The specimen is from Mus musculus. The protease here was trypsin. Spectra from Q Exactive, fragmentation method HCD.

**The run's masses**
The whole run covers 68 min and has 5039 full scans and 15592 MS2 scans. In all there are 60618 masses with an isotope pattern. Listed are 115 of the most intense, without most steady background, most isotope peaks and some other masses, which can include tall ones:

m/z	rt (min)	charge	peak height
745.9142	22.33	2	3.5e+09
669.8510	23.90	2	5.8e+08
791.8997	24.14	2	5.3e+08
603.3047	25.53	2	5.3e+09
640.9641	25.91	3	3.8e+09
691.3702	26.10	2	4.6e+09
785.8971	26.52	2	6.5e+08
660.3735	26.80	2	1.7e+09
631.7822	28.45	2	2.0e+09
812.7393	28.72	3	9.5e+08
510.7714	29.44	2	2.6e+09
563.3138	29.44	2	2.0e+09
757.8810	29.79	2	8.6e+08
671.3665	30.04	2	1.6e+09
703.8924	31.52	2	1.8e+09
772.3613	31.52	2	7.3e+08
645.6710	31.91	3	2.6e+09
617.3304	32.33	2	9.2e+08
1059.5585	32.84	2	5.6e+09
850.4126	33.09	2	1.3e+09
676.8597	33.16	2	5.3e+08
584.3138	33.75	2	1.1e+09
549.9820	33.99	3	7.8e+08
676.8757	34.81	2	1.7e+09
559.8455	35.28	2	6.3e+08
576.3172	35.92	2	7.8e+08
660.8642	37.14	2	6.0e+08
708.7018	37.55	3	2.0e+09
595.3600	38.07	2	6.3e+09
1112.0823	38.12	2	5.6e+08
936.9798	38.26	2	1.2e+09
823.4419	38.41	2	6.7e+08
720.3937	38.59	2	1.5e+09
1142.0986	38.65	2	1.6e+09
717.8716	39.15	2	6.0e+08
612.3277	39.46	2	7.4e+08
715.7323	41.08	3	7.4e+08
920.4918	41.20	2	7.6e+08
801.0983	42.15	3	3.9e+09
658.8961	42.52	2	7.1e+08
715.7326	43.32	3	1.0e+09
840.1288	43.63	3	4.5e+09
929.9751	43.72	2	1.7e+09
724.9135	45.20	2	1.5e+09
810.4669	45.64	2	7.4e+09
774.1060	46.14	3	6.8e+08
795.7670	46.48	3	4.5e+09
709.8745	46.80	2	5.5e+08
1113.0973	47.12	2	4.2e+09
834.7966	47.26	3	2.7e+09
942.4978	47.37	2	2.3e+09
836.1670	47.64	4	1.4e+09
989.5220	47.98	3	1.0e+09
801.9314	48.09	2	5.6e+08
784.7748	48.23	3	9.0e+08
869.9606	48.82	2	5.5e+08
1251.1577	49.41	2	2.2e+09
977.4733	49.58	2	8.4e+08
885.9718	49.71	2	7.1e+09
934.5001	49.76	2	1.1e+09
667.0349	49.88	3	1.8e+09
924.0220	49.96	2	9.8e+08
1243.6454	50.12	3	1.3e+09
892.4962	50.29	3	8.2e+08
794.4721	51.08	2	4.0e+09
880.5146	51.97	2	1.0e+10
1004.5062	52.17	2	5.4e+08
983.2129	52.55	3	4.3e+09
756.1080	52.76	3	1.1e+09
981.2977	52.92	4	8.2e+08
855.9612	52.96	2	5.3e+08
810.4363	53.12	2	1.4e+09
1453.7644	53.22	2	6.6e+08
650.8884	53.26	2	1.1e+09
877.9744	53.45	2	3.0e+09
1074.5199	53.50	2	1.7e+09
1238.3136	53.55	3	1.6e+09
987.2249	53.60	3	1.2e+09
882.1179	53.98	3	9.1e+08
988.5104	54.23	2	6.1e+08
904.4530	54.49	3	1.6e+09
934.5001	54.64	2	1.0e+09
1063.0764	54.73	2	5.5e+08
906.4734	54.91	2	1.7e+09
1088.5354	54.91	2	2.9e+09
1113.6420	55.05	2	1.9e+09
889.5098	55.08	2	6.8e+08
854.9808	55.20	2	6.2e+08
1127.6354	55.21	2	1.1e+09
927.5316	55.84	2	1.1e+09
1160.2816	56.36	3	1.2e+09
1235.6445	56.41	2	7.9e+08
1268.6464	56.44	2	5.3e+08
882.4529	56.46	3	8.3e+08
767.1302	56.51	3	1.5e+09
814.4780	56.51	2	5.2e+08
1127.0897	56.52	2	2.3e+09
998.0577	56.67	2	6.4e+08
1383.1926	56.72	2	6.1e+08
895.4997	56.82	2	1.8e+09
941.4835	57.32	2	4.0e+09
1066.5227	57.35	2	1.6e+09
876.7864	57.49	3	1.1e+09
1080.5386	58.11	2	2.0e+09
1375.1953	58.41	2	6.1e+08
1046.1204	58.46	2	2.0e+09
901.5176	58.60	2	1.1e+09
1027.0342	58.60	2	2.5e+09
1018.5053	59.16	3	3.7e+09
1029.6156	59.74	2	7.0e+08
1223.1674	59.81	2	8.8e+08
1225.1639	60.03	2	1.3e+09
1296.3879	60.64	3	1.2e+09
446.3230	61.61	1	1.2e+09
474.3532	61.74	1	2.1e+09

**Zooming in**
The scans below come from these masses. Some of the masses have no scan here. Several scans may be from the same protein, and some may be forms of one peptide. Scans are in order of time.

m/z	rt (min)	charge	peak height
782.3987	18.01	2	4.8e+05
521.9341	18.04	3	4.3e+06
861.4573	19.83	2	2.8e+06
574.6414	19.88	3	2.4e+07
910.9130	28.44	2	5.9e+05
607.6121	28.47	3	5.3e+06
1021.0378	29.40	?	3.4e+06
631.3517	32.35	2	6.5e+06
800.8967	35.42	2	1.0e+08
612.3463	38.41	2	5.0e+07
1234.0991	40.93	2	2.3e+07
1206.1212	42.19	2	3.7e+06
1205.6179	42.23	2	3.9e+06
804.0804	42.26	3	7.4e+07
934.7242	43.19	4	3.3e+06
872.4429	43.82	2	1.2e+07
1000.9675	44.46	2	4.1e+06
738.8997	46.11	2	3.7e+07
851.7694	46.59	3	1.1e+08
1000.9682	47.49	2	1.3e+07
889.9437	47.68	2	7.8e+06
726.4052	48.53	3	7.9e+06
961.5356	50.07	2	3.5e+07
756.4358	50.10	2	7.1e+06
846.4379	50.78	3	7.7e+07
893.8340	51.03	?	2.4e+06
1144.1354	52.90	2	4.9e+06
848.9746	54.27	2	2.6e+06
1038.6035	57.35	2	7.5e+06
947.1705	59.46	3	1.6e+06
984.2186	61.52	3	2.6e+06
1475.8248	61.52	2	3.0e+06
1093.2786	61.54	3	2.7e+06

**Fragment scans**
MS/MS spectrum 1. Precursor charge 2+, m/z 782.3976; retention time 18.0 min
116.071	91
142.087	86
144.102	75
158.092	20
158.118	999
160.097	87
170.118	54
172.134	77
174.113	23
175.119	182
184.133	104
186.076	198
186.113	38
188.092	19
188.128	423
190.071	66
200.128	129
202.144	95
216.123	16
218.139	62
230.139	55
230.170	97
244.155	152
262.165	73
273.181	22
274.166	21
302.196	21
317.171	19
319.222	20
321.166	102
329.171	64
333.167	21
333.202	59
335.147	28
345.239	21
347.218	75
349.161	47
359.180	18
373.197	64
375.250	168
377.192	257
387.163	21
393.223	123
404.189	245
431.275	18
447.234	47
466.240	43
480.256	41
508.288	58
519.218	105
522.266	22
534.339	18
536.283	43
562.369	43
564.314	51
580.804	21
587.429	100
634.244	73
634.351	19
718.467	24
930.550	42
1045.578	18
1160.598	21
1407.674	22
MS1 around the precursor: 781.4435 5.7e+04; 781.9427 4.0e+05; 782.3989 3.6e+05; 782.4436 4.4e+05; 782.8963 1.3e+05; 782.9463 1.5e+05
Candidate: [TMT6plex]-K[TMT6plex]MPDDDGGDR, very high
From: Titin (Ttn, A2ASS6)
Ions assigned: y1-NH3 = 158.092 | y1 = 175.119 | whole tag = 230.170 | y4-NH3 = 387.163 | y4 = 404.189 | y5 = 519.218 | b6++ = 580.804 | b1 = 587.429 | y6 = 634.244 | b2 = 718.467 | b4 = 930.550 | b5 = 1045.578 | b6 = 1160.598

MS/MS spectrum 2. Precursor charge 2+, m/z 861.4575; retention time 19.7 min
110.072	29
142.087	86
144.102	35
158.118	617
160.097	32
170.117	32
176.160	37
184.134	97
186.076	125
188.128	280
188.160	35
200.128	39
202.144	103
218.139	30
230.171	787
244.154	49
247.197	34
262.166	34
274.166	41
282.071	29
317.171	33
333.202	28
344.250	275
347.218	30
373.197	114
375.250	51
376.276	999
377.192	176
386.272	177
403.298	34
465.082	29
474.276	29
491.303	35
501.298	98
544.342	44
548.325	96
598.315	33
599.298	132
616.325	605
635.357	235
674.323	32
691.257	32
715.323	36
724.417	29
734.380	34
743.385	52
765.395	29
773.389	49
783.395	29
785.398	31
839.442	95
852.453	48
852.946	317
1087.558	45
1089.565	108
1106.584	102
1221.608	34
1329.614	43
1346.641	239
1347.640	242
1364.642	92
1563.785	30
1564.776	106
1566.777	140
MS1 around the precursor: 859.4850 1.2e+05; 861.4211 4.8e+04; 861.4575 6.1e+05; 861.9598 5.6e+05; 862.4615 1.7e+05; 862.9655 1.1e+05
Candidate: [TMT6plex]-RDDQTLESGDK[TMT6plex], very high
From: Titin (Ttn, A2ASS6)
Ions assigned: whole tag = 230.171 | y1 = 376.276 | b1 = 386.272 | y2-NH3 = 474.276 | y2 = 491.303 | b2 = 501.298 | y3 = 548.325 | b3-H2O = 598.315 | b3-NH3 = 599.298 | b3 = 616.325 | y4 = 635.357 | parent-H2O++ = 852.453 | parent-NH3++ = 852.946 | b7 = 1087.558 | y8-NH3 = 1089.565 | y8 = 1106.584 | y9 = 1221.608 | b10-NH3 = 1329.614 | b10 = 1346.641 | b10 isotope = 1347.640

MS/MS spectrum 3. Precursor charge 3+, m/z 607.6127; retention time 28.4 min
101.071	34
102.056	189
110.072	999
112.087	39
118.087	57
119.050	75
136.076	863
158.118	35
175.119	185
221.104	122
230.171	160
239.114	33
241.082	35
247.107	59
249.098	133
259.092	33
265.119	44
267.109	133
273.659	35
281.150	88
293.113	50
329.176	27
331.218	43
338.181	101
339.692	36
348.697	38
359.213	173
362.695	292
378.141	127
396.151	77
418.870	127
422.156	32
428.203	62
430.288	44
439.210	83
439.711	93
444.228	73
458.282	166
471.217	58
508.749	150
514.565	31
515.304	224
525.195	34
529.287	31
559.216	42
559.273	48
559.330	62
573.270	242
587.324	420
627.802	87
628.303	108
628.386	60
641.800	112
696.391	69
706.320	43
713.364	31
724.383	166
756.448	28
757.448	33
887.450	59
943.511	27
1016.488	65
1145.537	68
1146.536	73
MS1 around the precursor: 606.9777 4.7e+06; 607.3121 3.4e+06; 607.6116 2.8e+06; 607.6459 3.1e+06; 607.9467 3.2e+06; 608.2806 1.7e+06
Candidate: [TMT6plex]-EVEHYEEHEEYV, very high
From: Titin (Ttn, A2ASS6)
Ions assigned: imm E = 102.056 | imm H = 110.072 | y1 = 118.087 | imm Y = 136.076 | whole tag = 230.171 | internal EH-CO = 239.114 | internal EE-H2O = 241.082 | internal EH-H2O = 249.098 | internal EE = 259.092 | internal YE-CO = 265.119 | internal EH = 267.109 | y2 = 281.150 | internal YE = 293.113 | a1 = 331.218 | b1 = 359.213 | b4++ = 362.695 | internal EEH-H2O = 378.141 | internal EEH = 396.151 | internal YEE = 422.156 | a2 = 430.288 | b5++ = 444.228 | b2 = 458.282 | b6++ = 508.749 | internal EEHE = 525.195 | internal EHYE = 559.216 | a3 = 559.330 | b7++ = 573.270 | b3 = 587.324 | b8++ = 641.800 | a4 = 696.391 | b9++ = 706.320 | b4 = 724.383 | b5 = 887.450 | b6 = 1016.488 | b7 = 1145.537 | b7 isotope = 1146.536

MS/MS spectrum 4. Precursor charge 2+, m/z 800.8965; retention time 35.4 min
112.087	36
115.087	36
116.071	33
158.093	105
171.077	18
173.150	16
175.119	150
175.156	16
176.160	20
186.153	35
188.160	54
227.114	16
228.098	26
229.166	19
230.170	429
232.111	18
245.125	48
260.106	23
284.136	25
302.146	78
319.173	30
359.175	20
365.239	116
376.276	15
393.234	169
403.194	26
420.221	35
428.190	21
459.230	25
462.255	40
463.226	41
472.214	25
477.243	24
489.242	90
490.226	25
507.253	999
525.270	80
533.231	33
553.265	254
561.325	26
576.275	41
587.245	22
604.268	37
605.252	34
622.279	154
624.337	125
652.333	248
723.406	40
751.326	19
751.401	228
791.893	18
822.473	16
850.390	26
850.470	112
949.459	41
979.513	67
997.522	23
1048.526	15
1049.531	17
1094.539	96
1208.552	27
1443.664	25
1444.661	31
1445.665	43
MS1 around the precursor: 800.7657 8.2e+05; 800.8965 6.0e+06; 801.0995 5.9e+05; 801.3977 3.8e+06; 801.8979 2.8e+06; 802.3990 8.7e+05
Candidate: [TMT6plex]-YC[Carbamidomethyl]VVVEN[Deamidated]STGSR, very high
From: Titin (Ttn, A2ASS6)
Ions assigned: imm R-NH3 = 112.087 | y1-NH3 = 158.093 | y1 = 175.119 | whole tag = 230.170 | internal C[Carbamidomethyl]V-CO = 232.111 | y2-NH3 = 245.125 | internal C[Carbamidomethyl]V = 260.106 | y3-NH3 = 302.146 | y3 = 319.173 | internal C[Carbamidomethyl]VV = 359.175 | a1 = 365.239 | b1 = 393.234 | y4-NH3 = 403.194 | y4 = 420.221 | y5-H2O = 489.242 | y5-NH3 = 490.226 | y5 = 507.253 | a2 = 525.270 | b2 = 553.265 | y6-H2O = 604.268 | y6-NH3 = 605.252 | y6 = 622.279 | a3 = 624.337 | b3 = 652.333 | a4 = 723.406 | y7 = 751.326 | b4 = 751.401 | parent-H2O++ = 791.893 | a5 = 822.473 | y8 = 850.390 | b5 = 850.470 | y9 = 949.459 | b6 = 979.513 | y10 = 1048.526 | y10 isotope = 1049.531 | b7 = 1094.539 | y11 = 1208.552

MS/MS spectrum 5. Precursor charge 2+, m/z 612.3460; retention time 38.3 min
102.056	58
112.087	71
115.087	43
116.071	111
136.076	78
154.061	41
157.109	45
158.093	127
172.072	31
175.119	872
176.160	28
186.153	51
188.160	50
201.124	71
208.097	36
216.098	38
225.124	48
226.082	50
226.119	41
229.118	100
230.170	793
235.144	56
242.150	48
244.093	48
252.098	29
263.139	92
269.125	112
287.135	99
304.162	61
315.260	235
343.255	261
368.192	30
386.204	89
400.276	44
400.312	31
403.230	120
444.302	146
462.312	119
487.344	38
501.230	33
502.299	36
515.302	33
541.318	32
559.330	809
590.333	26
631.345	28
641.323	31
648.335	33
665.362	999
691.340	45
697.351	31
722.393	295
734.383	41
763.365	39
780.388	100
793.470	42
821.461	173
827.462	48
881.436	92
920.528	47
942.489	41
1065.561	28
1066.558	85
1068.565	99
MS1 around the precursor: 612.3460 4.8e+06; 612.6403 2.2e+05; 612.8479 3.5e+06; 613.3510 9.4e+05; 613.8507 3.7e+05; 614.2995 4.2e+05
Candidate: [TMT6plex]-ITN[Deamidated]YVVER, very high
From: Titin (Ttn, A2ASS6)
Ions assigned: imm E = 102.056 | imm R-NH3 = 112.087 | imm Y = 136.076 | y1-H2O = 157.109 | y1-NH3 = 158.093 | y1 = 175.119 | internal VE-CO = 201.124 | internal VE = 229.118 | whole tag = 230.170 | internal YV-CO = 235.144 | internal YV = 263.139 | y2-NH3 = 287.135 | y2 = 304.162 | a1 = 315.260 | b1 = 343.255 | y3-NH3 = 386.204 | y3 = 403.230 | b2 = 444.302 | y4 = 502.299 | b3-H2O = 541.318 | b3 = 559.330 | y5-NH3 = 648.335 | y5 = 665.362 | b4 = 722.393 | y6-NH3 = 763.365 | y6 = 780.388 | a5 = 793.470 | b5 = 821.461 | y7 = 881.436 | b6 = 920.528

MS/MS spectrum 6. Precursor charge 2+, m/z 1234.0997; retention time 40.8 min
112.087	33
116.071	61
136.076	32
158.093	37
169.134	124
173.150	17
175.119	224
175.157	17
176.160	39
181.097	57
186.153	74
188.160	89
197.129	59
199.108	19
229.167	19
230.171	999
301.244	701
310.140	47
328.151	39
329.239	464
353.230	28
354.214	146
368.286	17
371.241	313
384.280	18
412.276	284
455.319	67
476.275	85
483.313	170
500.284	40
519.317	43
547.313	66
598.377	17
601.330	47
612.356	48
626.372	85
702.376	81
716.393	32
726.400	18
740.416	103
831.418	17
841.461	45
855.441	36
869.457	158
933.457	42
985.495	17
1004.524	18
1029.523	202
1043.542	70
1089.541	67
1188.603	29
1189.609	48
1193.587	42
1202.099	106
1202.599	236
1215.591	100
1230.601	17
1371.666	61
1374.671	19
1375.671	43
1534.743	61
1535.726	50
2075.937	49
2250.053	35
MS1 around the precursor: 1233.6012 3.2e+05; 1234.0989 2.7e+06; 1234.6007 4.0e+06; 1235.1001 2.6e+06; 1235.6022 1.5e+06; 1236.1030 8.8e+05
Candidate: [TMT6plex]-VM[Oxidation]AENE[Methyl]YGVGEPTETTEPVR, low; alternatively [TMT6plex]-VM[Oxidation]AE[Methyl]NEYGVGEPTETTEPVR, low
Same sequence; the site is what is uncertain.
From: Titin (Ttn, A2ASS6)
Ions assigned (top candidate): imm R-NH3 = 112.087 | imm Y = 136.076 | y1-NH3 = 158.093 | internal PV-CO = 169.134 | y1 = 175.119 | internal PT-H2O = 181.097 | internal PV = 197.129 | internal PT = 199.108 | whole tag = 230.171 | a1 = 301.244 | internal EPT-H2O = 310.140 | internal EPT = 328.151 | b1 = 329.239 | y3-H2O = 353.230 | y3-NH3 = 354.214 | y3 = 371.241 | b2-CH4SO = 412.276 | b2 = 476.275 | b3-CH4SO = 483.313 | y4 = 500.284 | a3 = 519.317 | b3 = 547.313 | y5 = 601.330 | b4-CH4SO = 612.356 | y6 = 702.376 | b5-CH4SO = 726.400 | y7 = 831.418 | b6-CH4SO = 869.457 | b6 = 933.457 | y9 = 1029.523 | b8-CH4SO = 1089.541 | parent-CH4SO++ = 1202.099 | parent-CH4SO++ isotope = 1202.599 | y11 = 1215.591 | y13 = 1371.666 | b11-CH4SO = 1374.671 | y14 = 1534.743 | b12 = 1535.726

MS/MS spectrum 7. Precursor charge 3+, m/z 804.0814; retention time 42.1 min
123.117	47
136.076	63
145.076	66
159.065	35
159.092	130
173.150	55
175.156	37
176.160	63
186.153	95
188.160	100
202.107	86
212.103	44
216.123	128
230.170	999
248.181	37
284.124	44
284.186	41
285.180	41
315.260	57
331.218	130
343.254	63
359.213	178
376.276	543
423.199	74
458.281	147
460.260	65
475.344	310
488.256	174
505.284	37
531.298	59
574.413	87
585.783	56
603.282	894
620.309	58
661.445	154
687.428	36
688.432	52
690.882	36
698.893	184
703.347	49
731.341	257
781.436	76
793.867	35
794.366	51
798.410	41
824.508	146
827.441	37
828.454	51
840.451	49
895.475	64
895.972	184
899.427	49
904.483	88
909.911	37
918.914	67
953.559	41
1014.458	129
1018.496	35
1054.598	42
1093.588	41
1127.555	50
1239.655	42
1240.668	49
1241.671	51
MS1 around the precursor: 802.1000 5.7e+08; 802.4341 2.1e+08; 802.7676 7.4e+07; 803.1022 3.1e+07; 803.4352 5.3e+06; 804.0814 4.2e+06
Candidate: [TMT6plex]-EEDQPADRWTEYSVVK[TMT6plex], very high
From: Titin (Ttn, A2ASS6)
Ions assigned: imm Y = 136.076 | imm W = 159.092 | whole tag = 230.170 | internal PAD = 284.124 | a1 = 331.218 | b1 = 359.213 | y1 = 376.276 | a2 = 460.260 | y2 = 475.344 | b2 = 488.256 | y3 = 574.413 | b8++ = 585.783 | b3 = 603.282 | y4 = 661.445 | y9++ = 698.893 | a4 = 703.347 | b4 = 731.341 | b11++ = 793.867 | b11++ isotope = 794.366 | parent-NH3+++ = 798.410 | y5 = 824.508 | y12++ = 840.451 | y13-H2O++ = 895.475 | y13-NH3++ = 895.972 | b6 = 899.427 | y13++ = 904.483 | b13-H2O++ = 909.911 | b13++ = 918.914 | y6 = 953.559 | b7 = 1014.458 | y7 = 1054.598 | y8 = 1240.668 | y8 isotope = 1241.671

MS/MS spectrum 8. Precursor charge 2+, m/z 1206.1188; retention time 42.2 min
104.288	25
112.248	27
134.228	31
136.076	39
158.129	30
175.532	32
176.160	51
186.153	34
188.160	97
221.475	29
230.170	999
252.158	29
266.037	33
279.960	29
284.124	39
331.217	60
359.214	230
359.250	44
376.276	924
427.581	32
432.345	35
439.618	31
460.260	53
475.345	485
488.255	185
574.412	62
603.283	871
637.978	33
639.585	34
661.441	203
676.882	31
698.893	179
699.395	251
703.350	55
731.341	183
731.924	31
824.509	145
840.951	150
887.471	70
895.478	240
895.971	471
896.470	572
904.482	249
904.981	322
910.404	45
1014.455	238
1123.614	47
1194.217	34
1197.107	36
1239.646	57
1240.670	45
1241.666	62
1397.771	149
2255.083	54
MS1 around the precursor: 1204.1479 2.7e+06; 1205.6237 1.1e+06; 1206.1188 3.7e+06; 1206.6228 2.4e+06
Candidate: [TMT6plex]-EEDQPADRWTEYSVVK[TMT6plex] selected as M+1, very high
From: Titin (Ttn, A2ASS6)
Ions assigned: imm Y = 136.076 | whole tag = 230.170 | internal PAD = 284.124 | a1 = 331.217 | b1 = 359.214 | y1-NH3 = 359.250 | y1 = 376.276 | a2 = 460.260 | y2 = 475.345 | b2 = 488.255 | y3 = 574.412 | b3 = 603.283 | y4 = 661.441 | y9++ = 698.893 | y9++ isotope = 699.395 | a4 = 703.350 | b4 = 731.341 | y5 = 824.509 | y13-H2O++ = 895.478 | y13-NH3++ = 895.971 | y13-NH3++ isotope = 896.470 | y13++ = 904.482 | y13++ isotope = 904.981 | b13-NH3++ = 910.404 | b7 = 1014.455 | parent-NH3++ = 1197.107 | y8 = 1240.670 | y8 isotope = 1241.666

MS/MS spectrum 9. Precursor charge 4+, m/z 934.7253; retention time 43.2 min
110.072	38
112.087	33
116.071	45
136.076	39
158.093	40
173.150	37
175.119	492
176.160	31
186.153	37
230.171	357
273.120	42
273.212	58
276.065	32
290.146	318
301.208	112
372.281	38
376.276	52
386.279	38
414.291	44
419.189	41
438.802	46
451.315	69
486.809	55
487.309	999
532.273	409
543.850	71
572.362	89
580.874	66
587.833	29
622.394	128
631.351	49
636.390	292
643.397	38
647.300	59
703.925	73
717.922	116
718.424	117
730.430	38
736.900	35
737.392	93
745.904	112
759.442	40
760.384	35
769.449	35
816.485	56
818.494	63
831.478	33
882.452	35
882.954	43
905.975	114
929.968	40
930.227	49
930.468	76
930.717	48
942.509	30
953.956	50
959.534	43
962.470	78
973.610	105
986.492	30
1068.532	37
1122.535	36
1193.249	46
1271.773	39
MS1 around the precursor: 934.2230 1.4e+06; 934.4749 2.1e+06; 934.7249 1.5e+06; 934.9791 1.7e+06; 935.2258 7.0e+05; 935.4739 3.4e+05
Candidate: [TMT6plex]-ALK[TMT6plex]SDIGQYTC[Carbamidomethyl]DC[Carbamidomethyl]GTDQTSGK[TMT6plex]LDIEDR selected as M+2, very high
From: Titin (Ttn, A2ASS6)
Ions assigned: imm R-NH3 = 112.087 | imm Y = 136.076 | y1-NH3 = 158.093 | y1 = 175.119 | whole tag = 230.171 | y2-NH3 = 273.120 | a1 = 273.212 | internal C[Carbamidomethyl]D = 276.065 | y2 = 290.146 | b1 = 301.208 | b3++ = 386.279 | b2 = 414.291 | y3 = 419.189 | b5++ = 487.309 | y4 = 532.273 | b6++ = 543.850 | b7++ = 572.362 | y8++ = 587.833 | y9++ = 631.351 | b8++ = 636.390 | internal GK[TMT6plex]LD = 643.397 | y5 = 647.300 | b9++ = 717.922 | b9++ isotope = 718.424 | y11-H2O++ = 736.900 | y11-NH3++ = 737.392 | y11++ = 745.904 | b10-H2O++ = 759.442 | y6 = 760.384 | y14++ = 882.452 | y14++ isotope = 882.954 | b12++ = 905.975 | parent-NH3++++ = 929.968 | parent-NH3++++ isotope = 930.227 | y15-NH3++ = 953.956 | y15++ = 962.470 | b5 = 973.610 | b16++ = 1122.535 | b8 = 1271.773

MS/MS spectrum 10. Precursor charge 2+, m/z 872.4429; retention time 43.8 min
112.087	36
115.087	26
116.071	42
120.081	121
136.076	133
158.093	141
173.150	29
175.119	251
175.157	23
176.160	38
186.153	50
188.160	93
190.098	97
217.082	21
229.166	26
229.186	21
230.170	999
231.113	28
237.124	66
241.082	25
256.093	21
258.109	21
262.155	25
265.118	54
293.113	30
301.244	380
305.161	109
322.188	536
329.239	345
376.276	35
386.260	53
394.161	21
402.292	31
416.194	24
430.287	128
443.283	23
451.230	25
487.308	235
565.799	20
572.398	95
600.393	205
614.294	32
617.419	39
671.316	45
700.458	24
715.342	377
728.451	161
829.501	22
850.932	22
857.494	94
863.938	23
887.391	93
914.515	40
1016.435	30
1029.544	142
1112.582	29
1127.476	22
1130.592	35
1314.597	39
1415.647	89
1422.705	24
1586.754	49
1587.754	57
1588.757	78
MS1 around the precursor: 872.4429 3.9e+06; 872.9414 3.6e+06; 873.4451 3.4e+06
Candidate: [TMT6plex]-VTGLQEGN[Deamidated]TYEFR, very high
From: Titin (Ttn, A2ASS6)
Ions assigned: imm R-NH3 = 112.087 | imm F = 120.081 | imm Y = 136.076 | y1-NH3 = 158.093 | y1 = 175.119 | internal N[Deamidated]T = 217.082 | whole tag = 230.170 | internal TY-CO = 237.124 | internal QE = 258.109 | internal TY = 265.118 | internal YE = 293.113 | a1 = 301.244 | y2-NH3 = 305.161 | y2 = 322.188 | b1 = 329.239 | internal TYE = 394.161 | a2 = 402.292 | b2 = 430.287 | y3 = 451.230 | b3 = 487.308 | a4 = 572.398 | b4 = 600.393 | y4 = 614.294 | a5 = 700.458 | y5 = 715.342 | b5 = 728.451 | a6 = 829.501 | b6 = 857.494 | y7 = 887.391 | b7 = 914.515 | y8 = 1016.435 | b8 = 1029.544 | b9-H2O = 1112.582 | b9 = 1130.592 | y11 = 1314.597 | y12 = 1415.647 | b11 = 1422.705

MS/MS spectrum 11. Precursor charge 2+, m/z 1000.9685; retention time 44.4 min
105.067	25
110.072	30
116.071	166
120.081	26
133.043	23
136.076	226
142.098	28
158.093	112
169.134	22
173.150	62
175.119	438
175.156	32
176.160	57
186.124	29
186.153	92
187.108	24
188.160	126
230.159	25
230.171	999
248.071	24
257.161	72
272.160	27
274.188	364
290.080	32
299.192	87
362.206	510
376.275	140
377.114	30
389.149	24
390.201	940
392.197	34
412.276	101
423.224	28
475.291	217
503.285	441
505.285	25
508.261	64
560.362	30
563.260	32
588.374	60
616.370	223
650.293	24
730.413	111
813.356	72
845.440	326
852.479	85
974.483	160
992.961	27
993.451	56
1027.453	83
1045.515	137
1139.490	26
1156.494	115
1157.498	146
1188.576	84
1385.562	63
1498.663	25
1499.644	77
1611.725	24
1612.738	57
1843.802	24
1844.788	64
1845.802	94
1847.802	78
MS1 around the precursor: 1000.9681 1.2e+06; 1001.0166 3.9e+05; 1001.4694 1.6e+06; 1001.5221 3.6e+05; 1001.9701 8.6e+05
Candidate: [TMT6plex]-C[Carbamidomethyl]LLNDEAE[Methyl]YSC[Carbamidomethyl]EVR, high
From: Titin (Ttn, A2ASS6)
Ions assigned: imm C(cam) = 133.043 | imm Y = 136.076 | y1-NH3 = 158.093 | y1 = 175.119 | whole tag = 230.171 | internal SC[Carbamidomethyl] = 248.071 | y2-NH3 = 257.161 | y2 = 274.188 | internal C[Carbamidomethyl]E = 290.080 | a1 = 362.206 | internal SC[Carbamidomethyl]E = 377.114 | internal C[Carbamidomethyl]EV = 389.149 | b1 = 390.201 | a2 = 475.291 | b2 = 503.285 | y4 = 563.260 | a3 = 588.374 | b3 = 616.370 | y5 = 650.293 | b4 = 730.413 | y6 = 813.356 | b5 = 845.440 | b6 = 974.483 | y8 = 1027.453 | b7 = 1045.515 | y9 = 1156.494 | y9 isotope = 1157.498 | b8 = 1188.576 | y11 = 1385.562 | y13 = 1611.725

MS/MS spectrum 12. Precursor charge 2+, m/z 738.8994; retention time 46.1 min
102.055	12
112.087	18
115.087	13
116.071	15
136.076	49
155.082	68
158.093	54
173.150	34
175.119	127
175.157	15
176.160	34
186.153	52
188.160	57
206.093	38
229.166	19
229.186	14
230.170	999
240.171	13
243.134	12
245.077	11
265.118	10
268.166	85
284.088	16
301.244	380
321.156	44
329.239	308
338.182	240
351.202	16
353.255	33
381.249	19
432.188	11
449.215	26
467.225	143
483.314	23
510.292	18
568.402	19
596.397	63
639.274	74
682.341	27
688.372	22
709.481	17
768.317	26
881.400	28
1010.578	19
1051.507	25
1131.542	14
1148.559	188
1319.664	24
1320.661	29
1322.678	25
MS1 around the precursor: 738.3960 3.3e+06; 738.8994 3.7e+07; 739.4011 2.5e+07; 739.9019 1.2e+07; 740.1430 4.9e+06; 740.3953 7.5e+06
Candidate: [TMT6plex]-VPGLIEGN[Deamidated]EYR, very high
From: Titin (Ttn, A2ASS6)
Ions assigned: imm E = 102.055 | imm R-NH3 = 112.087 | imm Y = 136.076 | internal PG = 155.082 | y1-NH3 = 158.093 | y1 = 175.119 | whole tag = 230.170 | internal IE = 243.134 | internal N[Deamidated]E = 245.077 | internal PGL = 268.166 | a1 = 301.244 | y2-NH3 = 321.156 | b1 = 329.239 | y2 = 338.182 | internal PGLI = 381.249 | y3-H2O = 449.215 | y3 = 467.225 | b3 = 483.314 | internal PGLIE = 510.292 | a4 = 568.402 | b4 = 596.397 | y5 = 639.274 | b5 = 709.481 | y6 = 768.317 | y7 = 881.400 | b8 = 1010.578 | y9 = 1051.507 | y10-NH3 = 1131.542 | y10 = 1148.559

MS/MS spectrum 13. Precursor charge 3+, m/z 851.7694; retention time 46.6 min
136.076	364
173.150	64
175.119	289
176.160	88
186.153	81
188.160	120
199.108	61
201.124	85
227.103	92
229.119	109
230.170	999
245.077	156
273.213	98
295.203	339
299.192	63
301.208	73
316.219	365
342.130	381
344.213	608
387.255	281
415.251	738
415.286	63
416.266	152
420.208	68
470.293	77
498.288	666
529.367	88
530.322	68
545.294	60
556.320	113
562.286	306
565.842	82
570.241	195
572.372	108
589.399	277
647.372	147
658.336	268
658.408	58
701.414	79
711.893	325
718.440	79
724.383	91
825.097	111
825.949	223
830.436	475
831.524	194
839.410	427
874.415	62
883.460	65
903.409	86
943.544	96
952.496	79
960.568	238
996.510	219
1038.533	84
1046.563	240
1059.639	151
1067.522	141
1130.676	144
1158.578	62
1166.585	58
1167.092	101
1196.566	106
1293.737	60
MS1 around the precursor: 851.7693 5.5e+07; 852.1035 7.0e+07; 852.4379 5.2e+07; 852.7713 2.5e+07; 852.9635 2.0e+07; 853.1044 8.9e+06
Candidate: [TMT6plex]-NAM[Oxidation]PEDIDEYAVEIEGK[TMT6plex]R, very high
From: Titin (Ttn, A2ASS6)
Ions assigned: imm Y = 136.076 | y1 = 175.119 | internal PE-CO = 199.108 | internal DI-CO = 201.124 | internal PE = 227.103 | internal DI = 229.119 | whole tag = 230.170 | internal ED = 245.077 | y3++ = 295.203 | a1 = 316.219 | internal PED = 342.130 | b1 = 344.213 | a2 = 387.255 | b2 = 415.251 | internal GK[TMT6plex] = 415.286 | y5++ = 416.266 | b3-CH4SO = 498.288 | y7++ = 530.322 | b3 = 562.286 | y8++ = 565.842 | internal PEDID = 570.241 | y3-NH3 = 572.372 | y3 = 589.399 | y9++ = 647.372 | y4-NH3 = 701.414 | y10++ = 711.893 | y4 = 718.440 | b5-CH4SO = 724.383 | y12++ = 825.949 | parent-CH4SO+++ = 830.436 | y5 = 831.524 | b6-CH4SO = 839.410 | y13++ = 883.460 | b6 = 903.409 | y6-NH3 = 943.544 | b7-CH4SO = 952.496 | y6 = 960.568 | y15++ = 996.510 | y7 = 1059.639 | b8-CH4SO = 1067.522 | y8 = 1130.676 | b9-CH4SO = 1196.566 | y9 = 1293.737

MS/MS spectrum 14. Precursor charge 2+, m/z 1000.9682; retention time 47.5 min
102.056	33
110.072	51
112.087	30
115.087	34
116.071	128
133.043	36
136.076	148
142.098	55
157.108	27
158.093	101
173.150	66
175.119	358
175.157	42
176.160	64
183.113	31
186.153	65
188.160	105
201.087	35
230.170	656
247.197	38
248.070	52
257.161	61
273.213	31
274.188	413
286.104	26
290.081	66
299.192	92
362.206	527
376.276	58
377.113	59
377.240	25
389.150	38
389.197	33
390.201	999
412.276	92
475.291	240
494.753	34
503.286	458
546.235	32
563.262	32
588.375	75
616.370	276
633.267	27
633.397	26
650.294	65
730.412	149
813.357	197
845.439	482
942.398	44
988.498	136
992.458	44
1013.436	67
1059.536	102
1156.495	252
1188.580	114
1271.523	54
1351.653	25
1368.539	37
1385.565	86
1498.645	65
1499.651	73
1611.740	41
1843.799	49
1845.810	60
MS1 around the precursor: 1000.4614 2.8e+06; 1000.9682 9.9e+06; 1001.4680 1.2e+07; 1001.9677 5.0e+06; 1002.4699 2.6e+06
Same precursor as scan 11, but 3 min later. A modification may sit on another residue here, which would move the fragments between the two sites. The peaks in common include that scan's y1, y2, y4, y5, y6, y9, y11 and y13.
Candidate: [TMT6plex]-C[Carbamidomethyl]LLNDE[Methyl]AEYSC[Carbamidomethyl]EVR, high
From: Titin (Ttn, A2ASS6)
Ions assigned: imm E = 102.056 | imm R-NH3 = 112.087 | imm C(cam) = 133.043 | imm Y = 136.076 | y1-H2O = 157.108 | y1-NH3 = 158.093 | y1 = 175.119 | internal AE = 201.087 | whole tag = 230.170 | internal SC[Carbamidomethyl] = 248.070 | y2-NH3 = 257.161 | y2 = 274.188 | internal C[Carbamidomethyl]E = 290.081 | a1 = 362.206 | internal SC[Carbamidomethyl]E = 377.113 | internal C[Carbamidomethyl]EV = 389.150 | b1 = 390.201 | a2 = 475.291 | b2 = 503.286 | y4-NH3 = 546.235 | y4 = 563.262 | a3 = 588.375 | b3 = 616.370 | y5-NH3 = 633.267 | y5 = 650.294 | b4 = 730.412 | y6 = 813.357 | b5 = 845.439 | y7 = 942.398 | b6 = 988.498 | parent-NH3++ = 992.458 | y8 = 1013.436 | b7 = 1059.536 | y9 = 1156.495 | b8 = 1188.580 | y10 = 1271.523 | b9 = 1351.653 | y11-NH3 = 1368.539 | y11 = 1385.565 | y12 = 1498.645 | y12 isotope = 1499.651 | y13 = 1611.740

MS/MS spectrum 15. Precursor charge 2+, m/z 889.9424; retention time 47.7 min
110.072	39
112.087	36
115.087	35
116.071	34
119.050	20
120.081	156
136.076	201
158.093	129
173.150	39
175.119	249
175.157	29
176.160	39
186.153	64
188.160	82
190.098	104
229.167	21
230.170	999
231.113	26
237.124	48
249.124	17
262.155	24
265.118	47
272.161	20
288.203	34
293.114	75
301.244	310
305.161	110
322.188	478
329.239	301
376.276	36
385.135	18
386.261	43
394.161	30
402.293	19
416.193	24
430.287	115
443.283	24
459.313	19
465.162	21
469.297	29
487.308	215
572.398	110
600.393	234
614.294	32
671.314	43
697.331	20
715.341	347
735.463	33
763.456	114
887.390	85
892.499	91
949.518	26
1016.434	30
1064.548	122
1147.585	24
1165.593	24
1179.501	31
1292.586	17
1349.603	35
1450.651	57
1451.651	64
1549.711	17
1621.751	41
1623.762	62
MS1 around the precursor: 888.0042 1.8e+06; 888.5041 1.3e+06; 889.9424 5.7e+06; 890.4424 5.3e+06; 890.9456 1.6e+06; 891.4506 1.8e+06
Candidate: [TMT6plex]-VTGLYEGN[Deamidated]TYEFR, very high
From: Titin (Ttn, A2ASS6)
Ions assigned: imm R-NH3 = 112.087 | imm F = 120.081 | imm Y = 136.076 | y1-NH3 = 158.093 | y1 = 175.119 | whole tag = 230.170 | internal TY-CO = 237.124 | internal TY = 265.118 | internal TGL = 272.161 | internal YE = 293.114 | a1 = 301.244 | y2-NH3 = 305.161 | y2 = 322.188 | b1 = 329.239 | internal TYE = 394.161 | a2 = 402.293 | b2 = 430.287 | a3 = 459.313 | internal YEGN[Deamidated] = 465.162 | b3-H2O = 469.297 | b3 = 487.308 | a4 = 572.398 | b4 = 600.393 | y4 = 614.294 | y5-H2O = 697.331 | y5 = 715.341 | a5 = 735.463 | b5 = 763.456 | y7 = 887.390 | b6 = 892.499 | b7 = 949.518 | y8 = 1016.434 | b8 = 1064.548 | b9-H2O = 1147.585 | b9 = 1165.593 | y9 = 1179.501 | y10 = 1292.586 | y11 = 1349.603 | y12 = 1450.651 | y12 isotope = 1451.651

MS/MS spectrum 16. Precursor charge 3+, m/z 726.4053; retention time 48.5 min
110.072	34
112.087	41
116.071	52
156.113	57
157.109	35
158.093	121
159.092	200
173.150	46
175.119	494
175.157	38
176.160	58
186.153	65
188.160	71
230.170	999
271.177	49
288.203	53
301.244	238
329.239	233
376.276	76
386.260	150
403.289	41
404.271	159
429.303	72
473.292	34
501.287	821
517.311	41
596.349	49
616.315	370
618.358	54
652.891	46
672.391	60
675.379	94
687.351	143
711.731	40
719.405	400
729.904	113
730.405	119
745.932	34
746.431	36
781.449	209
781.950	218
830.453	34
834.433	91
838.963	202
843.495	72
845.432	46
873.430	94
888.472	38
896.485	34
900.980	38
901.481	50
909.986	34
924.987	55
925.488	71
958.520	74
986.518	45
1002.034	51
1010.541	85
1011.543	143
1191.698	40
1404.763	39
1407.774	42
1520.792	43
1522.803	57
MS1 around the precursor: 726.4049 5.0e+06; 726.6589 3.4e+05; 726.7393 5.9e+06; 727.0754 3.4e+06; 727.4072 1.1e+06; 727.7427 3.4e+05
Candidate: [TMT6plex]-VGDDAWIK[TMT6plex]DTTGTALR, very high
From: Titin (Ttn, A2ASS6)
Ions assigned: imm R-NH3 = 112.087 | y1-H2O = 157.109 | y1-NH3 = 158.093 | imm W = 159.092 | y1 = 175.119 | whole tag = 230.170 | y2-NH3 = 271.177 | y2 = 288.203 | a1 = 301.244 | b1 = 329.239 | b2 = 386.260 | a3 = 473.292 | b3 = 501.287 | y5 = 517.311 | y9++ = 596.349 | b4 = 616.315 | y6 = 618.358 | y10++ = 652.891 | b8++ = 672.391 | b5 = 687.351 | y7 = 719.405 | b9++ = 729.904 | b9++ isotope = 730.405 | y11++ = 745.932 | y11++ isotope = 746.431 | y12++ = 781.449 | y12++ isotope = 781.950 | y13-NH3++ = 830.453 | y8 = 834.433 | y13++ = 838.963 | a6 = 845.432 | b6 = 873.430 | b13-H2O++ = 900.980 | b13-NH3++ = 901.481 | b13++ = 909.986 | y15++ = 924.987 | y15++ isotope = 925.488 | a7 = 958.520 | b7 = 986.518 | y9 = 1191.698

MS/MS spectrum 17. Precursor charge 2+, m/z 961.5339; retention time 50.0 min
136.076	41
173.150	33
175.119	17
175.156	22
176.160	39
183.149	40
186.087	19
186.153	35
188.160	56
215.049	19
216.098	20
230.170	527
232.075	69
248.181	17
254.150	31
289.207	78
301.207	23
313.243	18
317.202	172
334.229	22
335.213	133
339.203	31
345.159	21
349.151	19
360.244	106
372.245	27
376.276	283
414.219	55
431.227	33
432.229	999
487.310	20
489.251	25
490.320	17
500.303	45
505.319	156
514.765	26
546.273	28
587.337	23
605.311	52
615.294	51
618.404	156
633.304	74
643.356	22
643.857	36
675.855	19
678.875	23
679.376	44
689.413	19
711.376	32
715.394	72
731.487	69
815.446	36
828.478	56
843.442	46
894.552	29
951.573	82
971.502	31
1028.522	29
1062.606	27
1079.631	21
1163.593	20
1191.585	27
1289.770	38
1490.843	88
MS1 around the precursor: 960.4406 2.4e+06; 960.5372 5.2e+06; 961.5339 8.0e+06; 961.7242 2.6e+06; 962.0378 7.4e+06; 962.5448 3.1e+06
Candidate: [TMT6plex]-SDGGSPIQGYIIEK[TMT6plex], very high
From: Titin (Ttn, A2ASS6)
Ions assigned: imm Y = 136.076 | internal QG = 186.087 | whole tag = 230.170 | a1 = 289.207 | b1 = 317.202 | internal PIQ = 339.203 | internal QGY = 349.151 | y1 = 376.276 | b2-H2O = 414.219 | b2 = 432.229 | y2-H2O = 487.310 | b3 = 489.251 | y2 = 505.319 | b4 = 546.273 | a5 = 605.311 | b5-H2O = 615.294 | y3 = 618.404 | b5 = 633.304 | y4 = 731.487 | a7 = 815.446 | b7 = 843.442 | y5 = 894.552 | y6 = 951.573 | b8 = 971.502 | b9 = 1028.522 | y7-NH3 = 1062.606 | y7 = 1079.631 | a10 = 1163.593 | b10 = 1191.585 | y9 = 1289.770 | y12 = 1490.843

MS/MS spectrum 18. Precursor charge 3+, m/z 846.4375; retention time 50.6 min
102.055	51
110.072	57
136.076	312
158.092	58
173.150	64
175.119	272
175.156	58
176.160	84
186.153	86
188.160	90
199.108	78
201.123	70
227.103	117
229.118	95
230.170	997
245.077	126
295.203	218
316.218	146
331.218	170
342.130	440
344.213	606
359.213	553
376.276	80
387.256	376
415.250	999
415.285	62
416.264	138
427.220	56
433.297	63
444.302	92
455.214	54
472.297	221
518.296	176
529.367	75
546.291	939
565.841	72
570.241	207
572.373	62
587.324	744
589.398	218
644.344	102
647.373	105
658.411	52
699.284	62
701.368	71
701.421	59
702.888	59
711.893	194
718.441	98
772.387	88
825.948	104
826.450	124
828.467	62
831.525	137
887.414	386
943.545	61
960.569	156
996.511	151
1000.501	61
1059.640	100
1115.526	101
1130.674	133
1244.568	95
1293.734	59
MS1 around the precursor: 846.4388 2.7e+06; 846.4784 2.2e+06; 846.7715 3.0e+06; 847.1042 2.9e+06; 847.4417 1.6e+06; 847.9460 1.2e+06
Against scan 13, this peptide measures about 16.00 Da lighter. The peaks in common include that scan's y7, y8, y8++, y9, y9++, y10++, y12++ and y15++. Moved by the same mass: that scan's b3 to 546.291, b6 to 887.414.
Candidate: [TMT6plex]-NAMPEDIDEYAVEIEGK[TMT6plex]R, very high
From: Titin (Ttn, A2ASS6)
Ions assigned: imm E = 102.055 | imm Y = 136.076 | y1-NH3 = 158.092 | y1 = 175.119 | internal PE-CO = 199.108 | internal DI-CO = 201.123 | internal PE = 227.103 | internal DI = 229.118 | whole tag = 230.170 | internal ED = 245.077 | y3++ = 295.203 | a1 = 316.218 | internal PED = 342.130 | b1 = 344.213 | a2 = 387.256 | b2 = 415.250 | internal GK[TMT6plex] = 415.285 | y5++ = 416.264 | internal PEDI = 455.214 | a3 = 518.296 | b3 = 546.291 | y8++ = 565.841 | internal PEDID = 570.241 | y3-NH3 = 572.373 | y3 = 589.398 | y9++ = 647.373 | internal PEDIDE = 699.284 | y4-NH3 = 701.421 | y10-H2O++ = 702.888 | y10++ = 711.893 | y4 = 718.441 | b5 = 772.387 | y12++ = 825.948 | y12++ isotope = 826.450 | y5 = 831.525 | b6 = 887.414 | y6-NH3 = 943.545 | y6 = 960.569 | y15++ = 996.511 | b7 = 1000.501 | y7 = 1059.640 | b8 = 1115.526 | y8 = 1130.674 | b9 = 1244.568 | y9 = 1293.734

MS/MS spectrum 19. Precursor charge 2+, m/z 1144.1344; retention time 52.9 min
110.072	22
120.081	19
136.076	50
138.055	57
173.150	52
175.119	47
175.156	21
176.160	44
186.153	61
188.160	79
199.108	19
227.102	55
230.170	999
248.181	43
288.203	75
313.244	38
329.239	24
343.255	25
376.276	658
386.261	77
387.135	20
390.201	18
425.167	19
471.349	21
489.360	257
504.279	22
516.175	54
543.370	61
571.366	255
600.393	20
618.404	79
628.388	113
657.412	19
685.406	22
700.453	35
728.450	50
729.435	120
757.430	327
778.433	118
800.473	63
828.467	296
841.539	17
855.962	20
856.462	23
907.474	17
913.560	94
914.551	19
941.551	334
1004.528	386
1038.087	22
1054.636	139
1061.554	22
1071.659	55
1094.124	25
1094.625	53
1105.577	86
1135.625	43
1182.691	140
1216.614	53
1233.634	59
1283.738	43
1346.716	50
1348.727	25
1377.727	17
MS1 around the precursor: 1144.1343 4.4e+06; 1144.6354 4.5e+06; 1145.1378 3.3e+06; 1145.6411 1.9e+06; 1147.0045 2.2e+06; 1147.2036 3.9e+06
Candidate: [TMT6plex]-LK[Succinyl]GEALLQTPEC[Carbamidomethyl]EIK[TMT6plex], high
From: Titin (Ttn, A2ASS6)
Ions assigned: internal TP = 199.108 | internal PE = 227.102 | whole tag = 230.170 | b1 = 343.255 | y1 = 376.276 | internal PEC[Carbamidomethyl] = 387.135 | y2-H2O = 471.349 | y2 = 489.360 | internal PEC[Carbamidomethyl]E = 516.175 | a2 = 543.370 | b2 = 571.366 | a3 = 600.393 | y3 = 618.404 | b3 = 628.388 | a4 = 729.435 | b4 = 757.430 | y4 = 778.433 | a5 = 800.473 | b5 = 828.467 | y5 = 907.474 | a6 = 913.560 | b6 = 941.551 | y6 = 1004.528 | b7 = 1054.636 | y7 = 1105.577 | parent-NH3++ = 1135.625 | b8 = 1182.691 | y8-NH3 = 1216.614 | y8 = 1233.634 | b9 = 1283.738 | y9 = 1346.716

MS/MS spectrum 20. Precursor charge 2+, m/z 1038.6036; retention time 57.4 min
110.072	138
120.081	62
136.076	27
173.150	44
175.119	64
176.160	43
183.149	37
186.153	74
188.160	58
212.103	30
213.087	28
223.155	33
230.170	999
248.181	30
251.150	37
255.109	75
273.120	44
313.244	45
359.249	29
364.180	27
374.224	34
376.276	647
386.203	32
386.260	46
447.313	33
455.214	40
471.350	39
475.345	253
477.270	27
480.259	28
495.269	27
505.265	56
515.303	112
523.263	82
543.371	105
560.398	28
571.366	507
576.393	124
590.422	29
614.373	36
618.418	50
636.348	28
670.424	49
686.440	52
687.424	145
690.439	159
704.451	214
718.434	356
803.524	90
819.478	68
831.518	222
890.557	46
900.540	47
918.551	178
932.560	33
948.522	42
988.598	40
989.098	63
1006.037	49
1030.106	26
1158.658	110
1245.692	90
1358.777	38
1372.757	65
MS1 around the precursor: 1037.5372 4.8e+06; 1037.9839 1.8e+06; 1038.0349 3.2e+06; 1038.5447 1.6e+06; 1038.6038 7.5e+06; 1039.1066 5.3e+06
Candidate: [TMT6plex]-LK[Succinyl]FISPLEDQTVK[TMT6plex], high
From: Titin (Ttn, A2ASS6)
Ions assigned: imm F = 120.081 | whole tag = 230.170 | y1-NH3 = 359.249 | y1 = 376.276 | internal PLED = 455.214 | y2 = 475.345 | a2 = 543.371 | b2 = 571.366 | y3 = 576.393 | y4-H2O = 686.440 | y4-NH3 = 687.424 | a3 = 690.439 | y4 = 704.451 | b3 = 718.434 | a4 = 803.524 | y5 = 819.478 | b4 = 831.518 | a5 = 890.557 | b5-H2O = 900.540 | b5 = 918.551 | y6 = 948.522 | y8 = 1158.658 | y9 = 1245.692 | y10 = 1358.777 | b9 = 1372.757

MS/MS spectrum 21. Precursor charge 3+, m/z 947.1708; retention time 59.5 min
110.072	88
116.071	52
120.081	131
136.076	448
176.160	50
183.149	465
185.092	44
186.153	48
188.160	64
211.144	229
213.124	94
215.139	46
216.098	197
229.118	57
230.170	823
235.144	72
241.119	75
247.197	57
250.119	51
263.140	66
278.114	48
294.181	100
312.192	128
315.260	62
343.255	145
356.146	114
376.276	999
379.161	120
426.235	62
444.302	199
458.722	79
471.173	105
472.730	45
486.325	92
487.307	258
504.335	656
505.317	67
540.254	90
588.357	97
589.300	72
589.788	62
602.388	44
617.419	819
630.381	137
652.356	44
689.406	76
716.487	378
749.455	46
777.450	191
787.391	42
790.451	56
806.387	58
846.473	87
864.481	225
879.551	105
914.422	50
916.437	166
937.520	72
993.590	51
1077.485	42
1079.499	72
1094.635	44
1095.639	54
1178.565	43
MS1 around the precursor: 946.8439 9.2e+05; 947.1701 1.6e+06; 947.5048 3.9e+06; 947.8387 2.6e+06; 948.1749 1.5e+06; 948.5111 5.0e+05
Candidate: [TMT6plex]-LTWFSPE[Methyl]DDGGSPITNYVIQK[TMT6plex], low; alternatively [TMT6plex]-LTWFSPED[Methyl]DGGSPITNYVIQK[TMT6plex], very low; alternatively [TMT6plex]-LTWFSPEDD[Methyl]GGSPITNYVIQK[TMT6plex], very low
Same sequence; the site is what is uncertain.
From: Titin (Ttn, A2ASS6)
Ions assigned (top candidate): imm F = 120.081 | imm Y = 136.076 | internal PI-CO = 183.149 | internal SP = 185.092 | internal PI = 211.144 | internal PE[Methyl]-CO = 213.124 | internal IT = 215.139 | internal TN = 216.098 | whole tag = 230.170 | internal YV-CO = 235.144 | internal PE[Methyl] = 241.119 | internal NY-CO = 250.119 | internal YV = 263.140 | internal NY = 278.114 | internal PIT-H2O = 294.181 | internal PIT = 312.192 | a1 = 315.260 | b1 = 343.255 | internal PE[Methyl]D = 356.146 | y1 = 376.276 | internal TNY = 379.161 | internal PITN = 426.235 | b2 = 444.302 | internal PE[Methyl]DD = 471.173 | y2-H2O = 486.325 | y2-NH3 = 487.307 | y2 = 504.335 | internal PITNY = 589.300 | a3 = 602.388 | y3 = 617.419 | b3 = 630.381 | y4 = 716.487 | a4 = 749.455 | b4 = 777.450 | b5-H2O = 846.473 | b5 = 864.481 | y5 = 879.551 | y6 = 993.590 | y7 = 1094.635 | y7 isotope = 1095.639

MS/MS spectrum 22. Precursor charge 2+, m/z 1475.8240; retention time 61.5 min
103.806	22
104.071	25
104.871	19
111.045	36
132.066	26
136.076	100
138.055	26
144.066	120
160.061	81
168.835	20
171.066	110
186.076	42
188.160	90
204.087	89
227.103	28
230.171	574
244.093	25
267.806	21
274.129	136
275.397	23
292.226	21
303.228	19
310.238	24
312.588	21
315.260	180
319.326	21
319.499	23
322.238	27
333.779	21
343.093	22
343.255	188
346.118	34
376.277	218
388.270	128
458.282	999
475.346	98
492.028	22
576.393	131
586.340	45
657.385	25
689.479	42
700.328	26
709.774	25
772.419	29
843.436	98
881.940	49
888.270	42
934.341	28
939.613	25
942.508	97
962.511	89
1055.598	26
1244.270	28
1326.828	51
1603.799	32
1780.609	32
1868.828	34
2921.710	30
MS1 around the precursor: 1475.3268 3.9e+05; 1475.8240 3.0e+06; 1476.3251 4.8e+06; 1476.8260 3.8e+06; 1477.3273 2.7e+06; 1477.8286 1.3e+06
Candidate: [TMT6plex]-LDQAGEVLYQAC[Carbamidomethyl]NAITTAILTVK[TMT6plex], very high
From: Titin (Ttn, A2ASS6)
Ions assigned: imm Y = 136.076 | whole tag = 230.171 | internal DQ = 244.093 | a1 = 315.260 | b1 = 343.255 | internal AC[Carbamidomethyl]N = 346.118 | y1 = 376.277 | b2 = 458.282 | y2 = 475.346 | y3 = 576.393 | b3 = 586.340 | b4 = 657.385 | y4 = 689.479 | b6 = 843.436 | b7 = 942.508 | b8 = 1055.598

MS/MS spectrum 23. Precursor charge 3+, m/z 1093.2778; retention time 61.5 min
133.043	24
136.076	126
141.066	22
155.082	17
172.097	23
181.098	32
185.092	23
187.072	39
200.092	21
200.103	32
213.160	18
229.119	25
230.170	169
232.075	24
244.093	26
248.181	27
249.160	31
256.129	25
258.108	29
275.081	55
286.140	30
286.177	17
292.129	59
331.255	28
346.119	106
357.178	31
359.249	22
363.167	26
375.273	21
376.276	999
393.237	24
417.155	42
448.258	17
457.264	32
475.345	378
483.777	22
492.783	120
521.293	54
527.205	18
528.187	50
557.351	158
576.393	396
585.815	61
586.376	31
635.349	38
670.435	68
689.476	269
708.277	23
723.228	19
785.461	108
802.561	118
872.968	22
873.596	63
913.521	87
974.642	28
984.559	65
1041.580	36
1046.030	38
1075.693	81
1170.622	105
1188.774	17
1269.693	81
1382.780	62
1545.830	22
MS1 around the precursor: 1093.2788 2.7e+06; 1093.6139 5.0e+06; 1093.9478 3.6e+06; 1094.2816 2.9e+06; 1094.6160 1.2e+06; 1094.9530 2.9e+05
Against scan 22, this peptide measures about 327.18 Da heavier. Recurring here: scan 22's y1, y2, y3 and y4. Shifted by that mass: scan 22's b1 to 670.435 (b3 here), b2 to 785.461 (b4 here), b3 to 913.521 (b5 here), b4 to 984.559 (b6 here), b6 to 1170.622 (b8 here).
Candidate: [TMT6plex]-VK[Succinyl]LDQAGEVLYQAC[Carbamidomethyl]NAITTAILTVK[TMT6plex], high
From: Titin (Ttn, A2ASS6)
Ions assigned: imm C(cam) = 133.043 | imm Y = 136.076 | internal GE = 187.072 | internal QA = 200.103 | internal VL = 213.160 | internal LD = 229.119 | whole tag = 230.170 | internal AC[Carbamidomethyl] = 232.075 | internal DQ = 244.093 | internal AGE = 258.108 | internal C[Carbamidomethyl]N = 275.081 | internal GEV = 286.140 | internal AIT = 286.177 | internal YQ = 292.129 | internal AC[Carbamidomethyl]N = 346.119 | internal LDQ = 357.178 | y1-NH3 = 359.249 | internal YQA = 363.167 | y1 = 376.276 | b4++ = 393.237 | internal AC[Carbamidomethyl]NA = 417.155 | b5-H2O++ = 448.258 | b5++ = 457.264 | y2 = 475.345 | b6-H2O++ = 483.777 | b6++ = 492.783 | b7++ = 521.293 | b2 = 557.351 | y3 = 576.393 | b8++ = 585.815 | y9-NH3++ = 586.376 | b9++ = 635.349 | b3 = 670.435 | y4 = 689.476 | b4 = 785.461 | y5 = 802.561 | b13++ = 872.968 | y6 = 873.596 | b5 = 913.521 | y7 = 974.642 | b6 = 984.559 | b7 = 1041.580 | y8 = 1075.693 | b8 = 1170.622 | y9 = 1188.774 | b9 = 1269.693 | b10 = 1382.780 | b11 = 1545.830

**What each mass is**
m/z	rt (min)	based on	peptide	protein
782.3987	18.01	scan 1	[TMT6plex]-K[TMT6plex]MPDDDGGDR	Ttn
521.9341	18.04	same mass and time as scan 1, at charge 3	[TMT6plex]-K[TMT6plex]MPDDDGGDR	Ttn
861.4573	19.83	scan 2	[TMT6plex]-RDDQTLESGDK[TMT6plex]	Ttn
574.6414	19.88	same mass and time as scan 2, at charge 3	[TMT6plex]-RDDQTLESGDK[TMT6plex]	Ttn
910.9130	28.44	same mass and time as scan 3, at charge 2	[TMT6plex]-EVEHYEEHEEYV	Ttn
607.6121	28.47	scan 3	[TMT6plex]-EVEHYEEHEEYV	Ttn
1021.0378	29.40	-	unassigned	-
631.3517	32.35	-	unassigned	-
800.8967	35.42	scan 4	[TMT6plex]-YC[Carbamidomethyl]VVVEN[Deamidated]STGSR	Ttn
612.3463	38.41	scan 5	[TMT6plex]-ITN[Deamidated]YVVER	Ttn
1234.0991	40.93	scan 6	[TMT6plex]-VM[Oxidation]AENE[Methyl]YGVGEPTETTEPVR (site uncertain)	Ttn
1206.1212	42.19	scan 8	[TMT6plex]-EEDQPADRWTEYSVVK[TMT6plex] selected as M+1	Ttn
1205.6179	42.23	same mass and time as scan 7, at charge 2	[TMT6plex]-EEDQPADRWTEYSVVK[TMT6plex]	Ttn
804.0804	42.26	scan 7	[TMT6plex]-EEDQPADRWTEYSVVK[TMT6plex]	Ttn
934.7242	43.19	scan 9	[TMT6plex]-ALK[TMT6plex]SDIGQYTC[Carbamidomethyl]DC[Carbamidomethyl]GTDQTSGK[TMT6plex]LDIEDR selected as M+2	Ttn
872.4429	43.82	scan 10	[TMT6plex]-VTGLQEGN[Deamidated]TYEFR	Ttn
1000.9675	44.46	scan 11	[TMT6plex]-C[Carbamidomethyl]LLNDEAE[Methyl]YSC[Carbamidomethyl]EVR	Ttn
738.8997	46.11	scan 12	[TMT6plex]-VPGLIEGN[Deamidated]EYR	Ttn
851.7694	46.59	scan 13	[TMT6plex]-NAM[Oxidation]PEDIDEYAVEIEGK[TMT6plex]R	Ttn
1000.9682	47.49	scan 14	[TMT6plex]-C[Carbamidomethyl]LLNDE[Methyl]AEYSC[Carbamidomethyl]EVR	Ttn
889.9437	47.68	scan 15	[TMT6plex]-VTGLYEGN[Deamidated]TYEFR	Ttn
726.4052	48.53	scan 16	[TMT6plex]-VGDDAWIK[TMT6plex]DTTGTALR	Ttn
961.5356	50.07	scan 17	[TMT6plex]-SDGGSPIQGYIIEK[TMT6plex]	Ttn
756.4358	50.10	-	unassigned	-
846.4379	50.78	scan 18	[TMT6plex]-NAMPEDIDEYAVEIEGK[TMT6plex]R	Ttn
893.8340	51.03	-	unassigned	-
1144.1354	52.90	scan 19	[TMT6plex]-LK[Succinyl]GEALLQTPEC[Carbamidomethyl]EIK[TMT6plex]	Ttn
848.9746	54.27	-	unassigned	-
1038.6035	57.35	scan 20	[TMT6plex]-LK[Succinyl]FISPLEDQTVK[TMT6plex]	Ttn
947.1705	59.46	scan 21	[TMT6plex]-LTWFSPE[Methyl]DDGGSPITNYVIQK[TMT6plex] (site uncertain)	Ttn
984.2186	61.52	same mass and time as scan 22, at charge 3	[TMT6plex]-LDQAGEVLYQAC[Carbamidomethyl]NAITTAILTVK[TMT6plex]	Ttn
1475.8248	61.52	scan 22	[TMT6plex]-LDQAGEVLYQAC[Carbamidomethyl]NAITTAILTVK[TMT6plex]	Ttn
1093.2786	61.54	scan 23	[TMT6plex]-VK[Succinyl]LDQAGEVLYQAC[Carbamidomethyl]NAITTAILTVK[TMT6plex]	Ttn

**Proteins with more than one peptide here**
- Scans 1, 2, 3, 4, 5, 6, 7, 8, 9, 10, 11, 12, 13, 14, 15, 16, 17, 18, 19, 20, 21, 22 and 23: 20 peptides of Titin (Ttn, A2ASS6). These scans cover residues 10649-10660, 13157-13174, 13247-13271, 13363-13375, 13868-13894, 13930-13944, 14224-14237, 14375-14385, 15604-15611, 17109-17122, 17722-17731, 18424-18444, 18678-18689, 19553-19565, 19655-19665, 20628-20643, 22422-22434, 22503-22518 and 22730-22749 of its 35213 residues.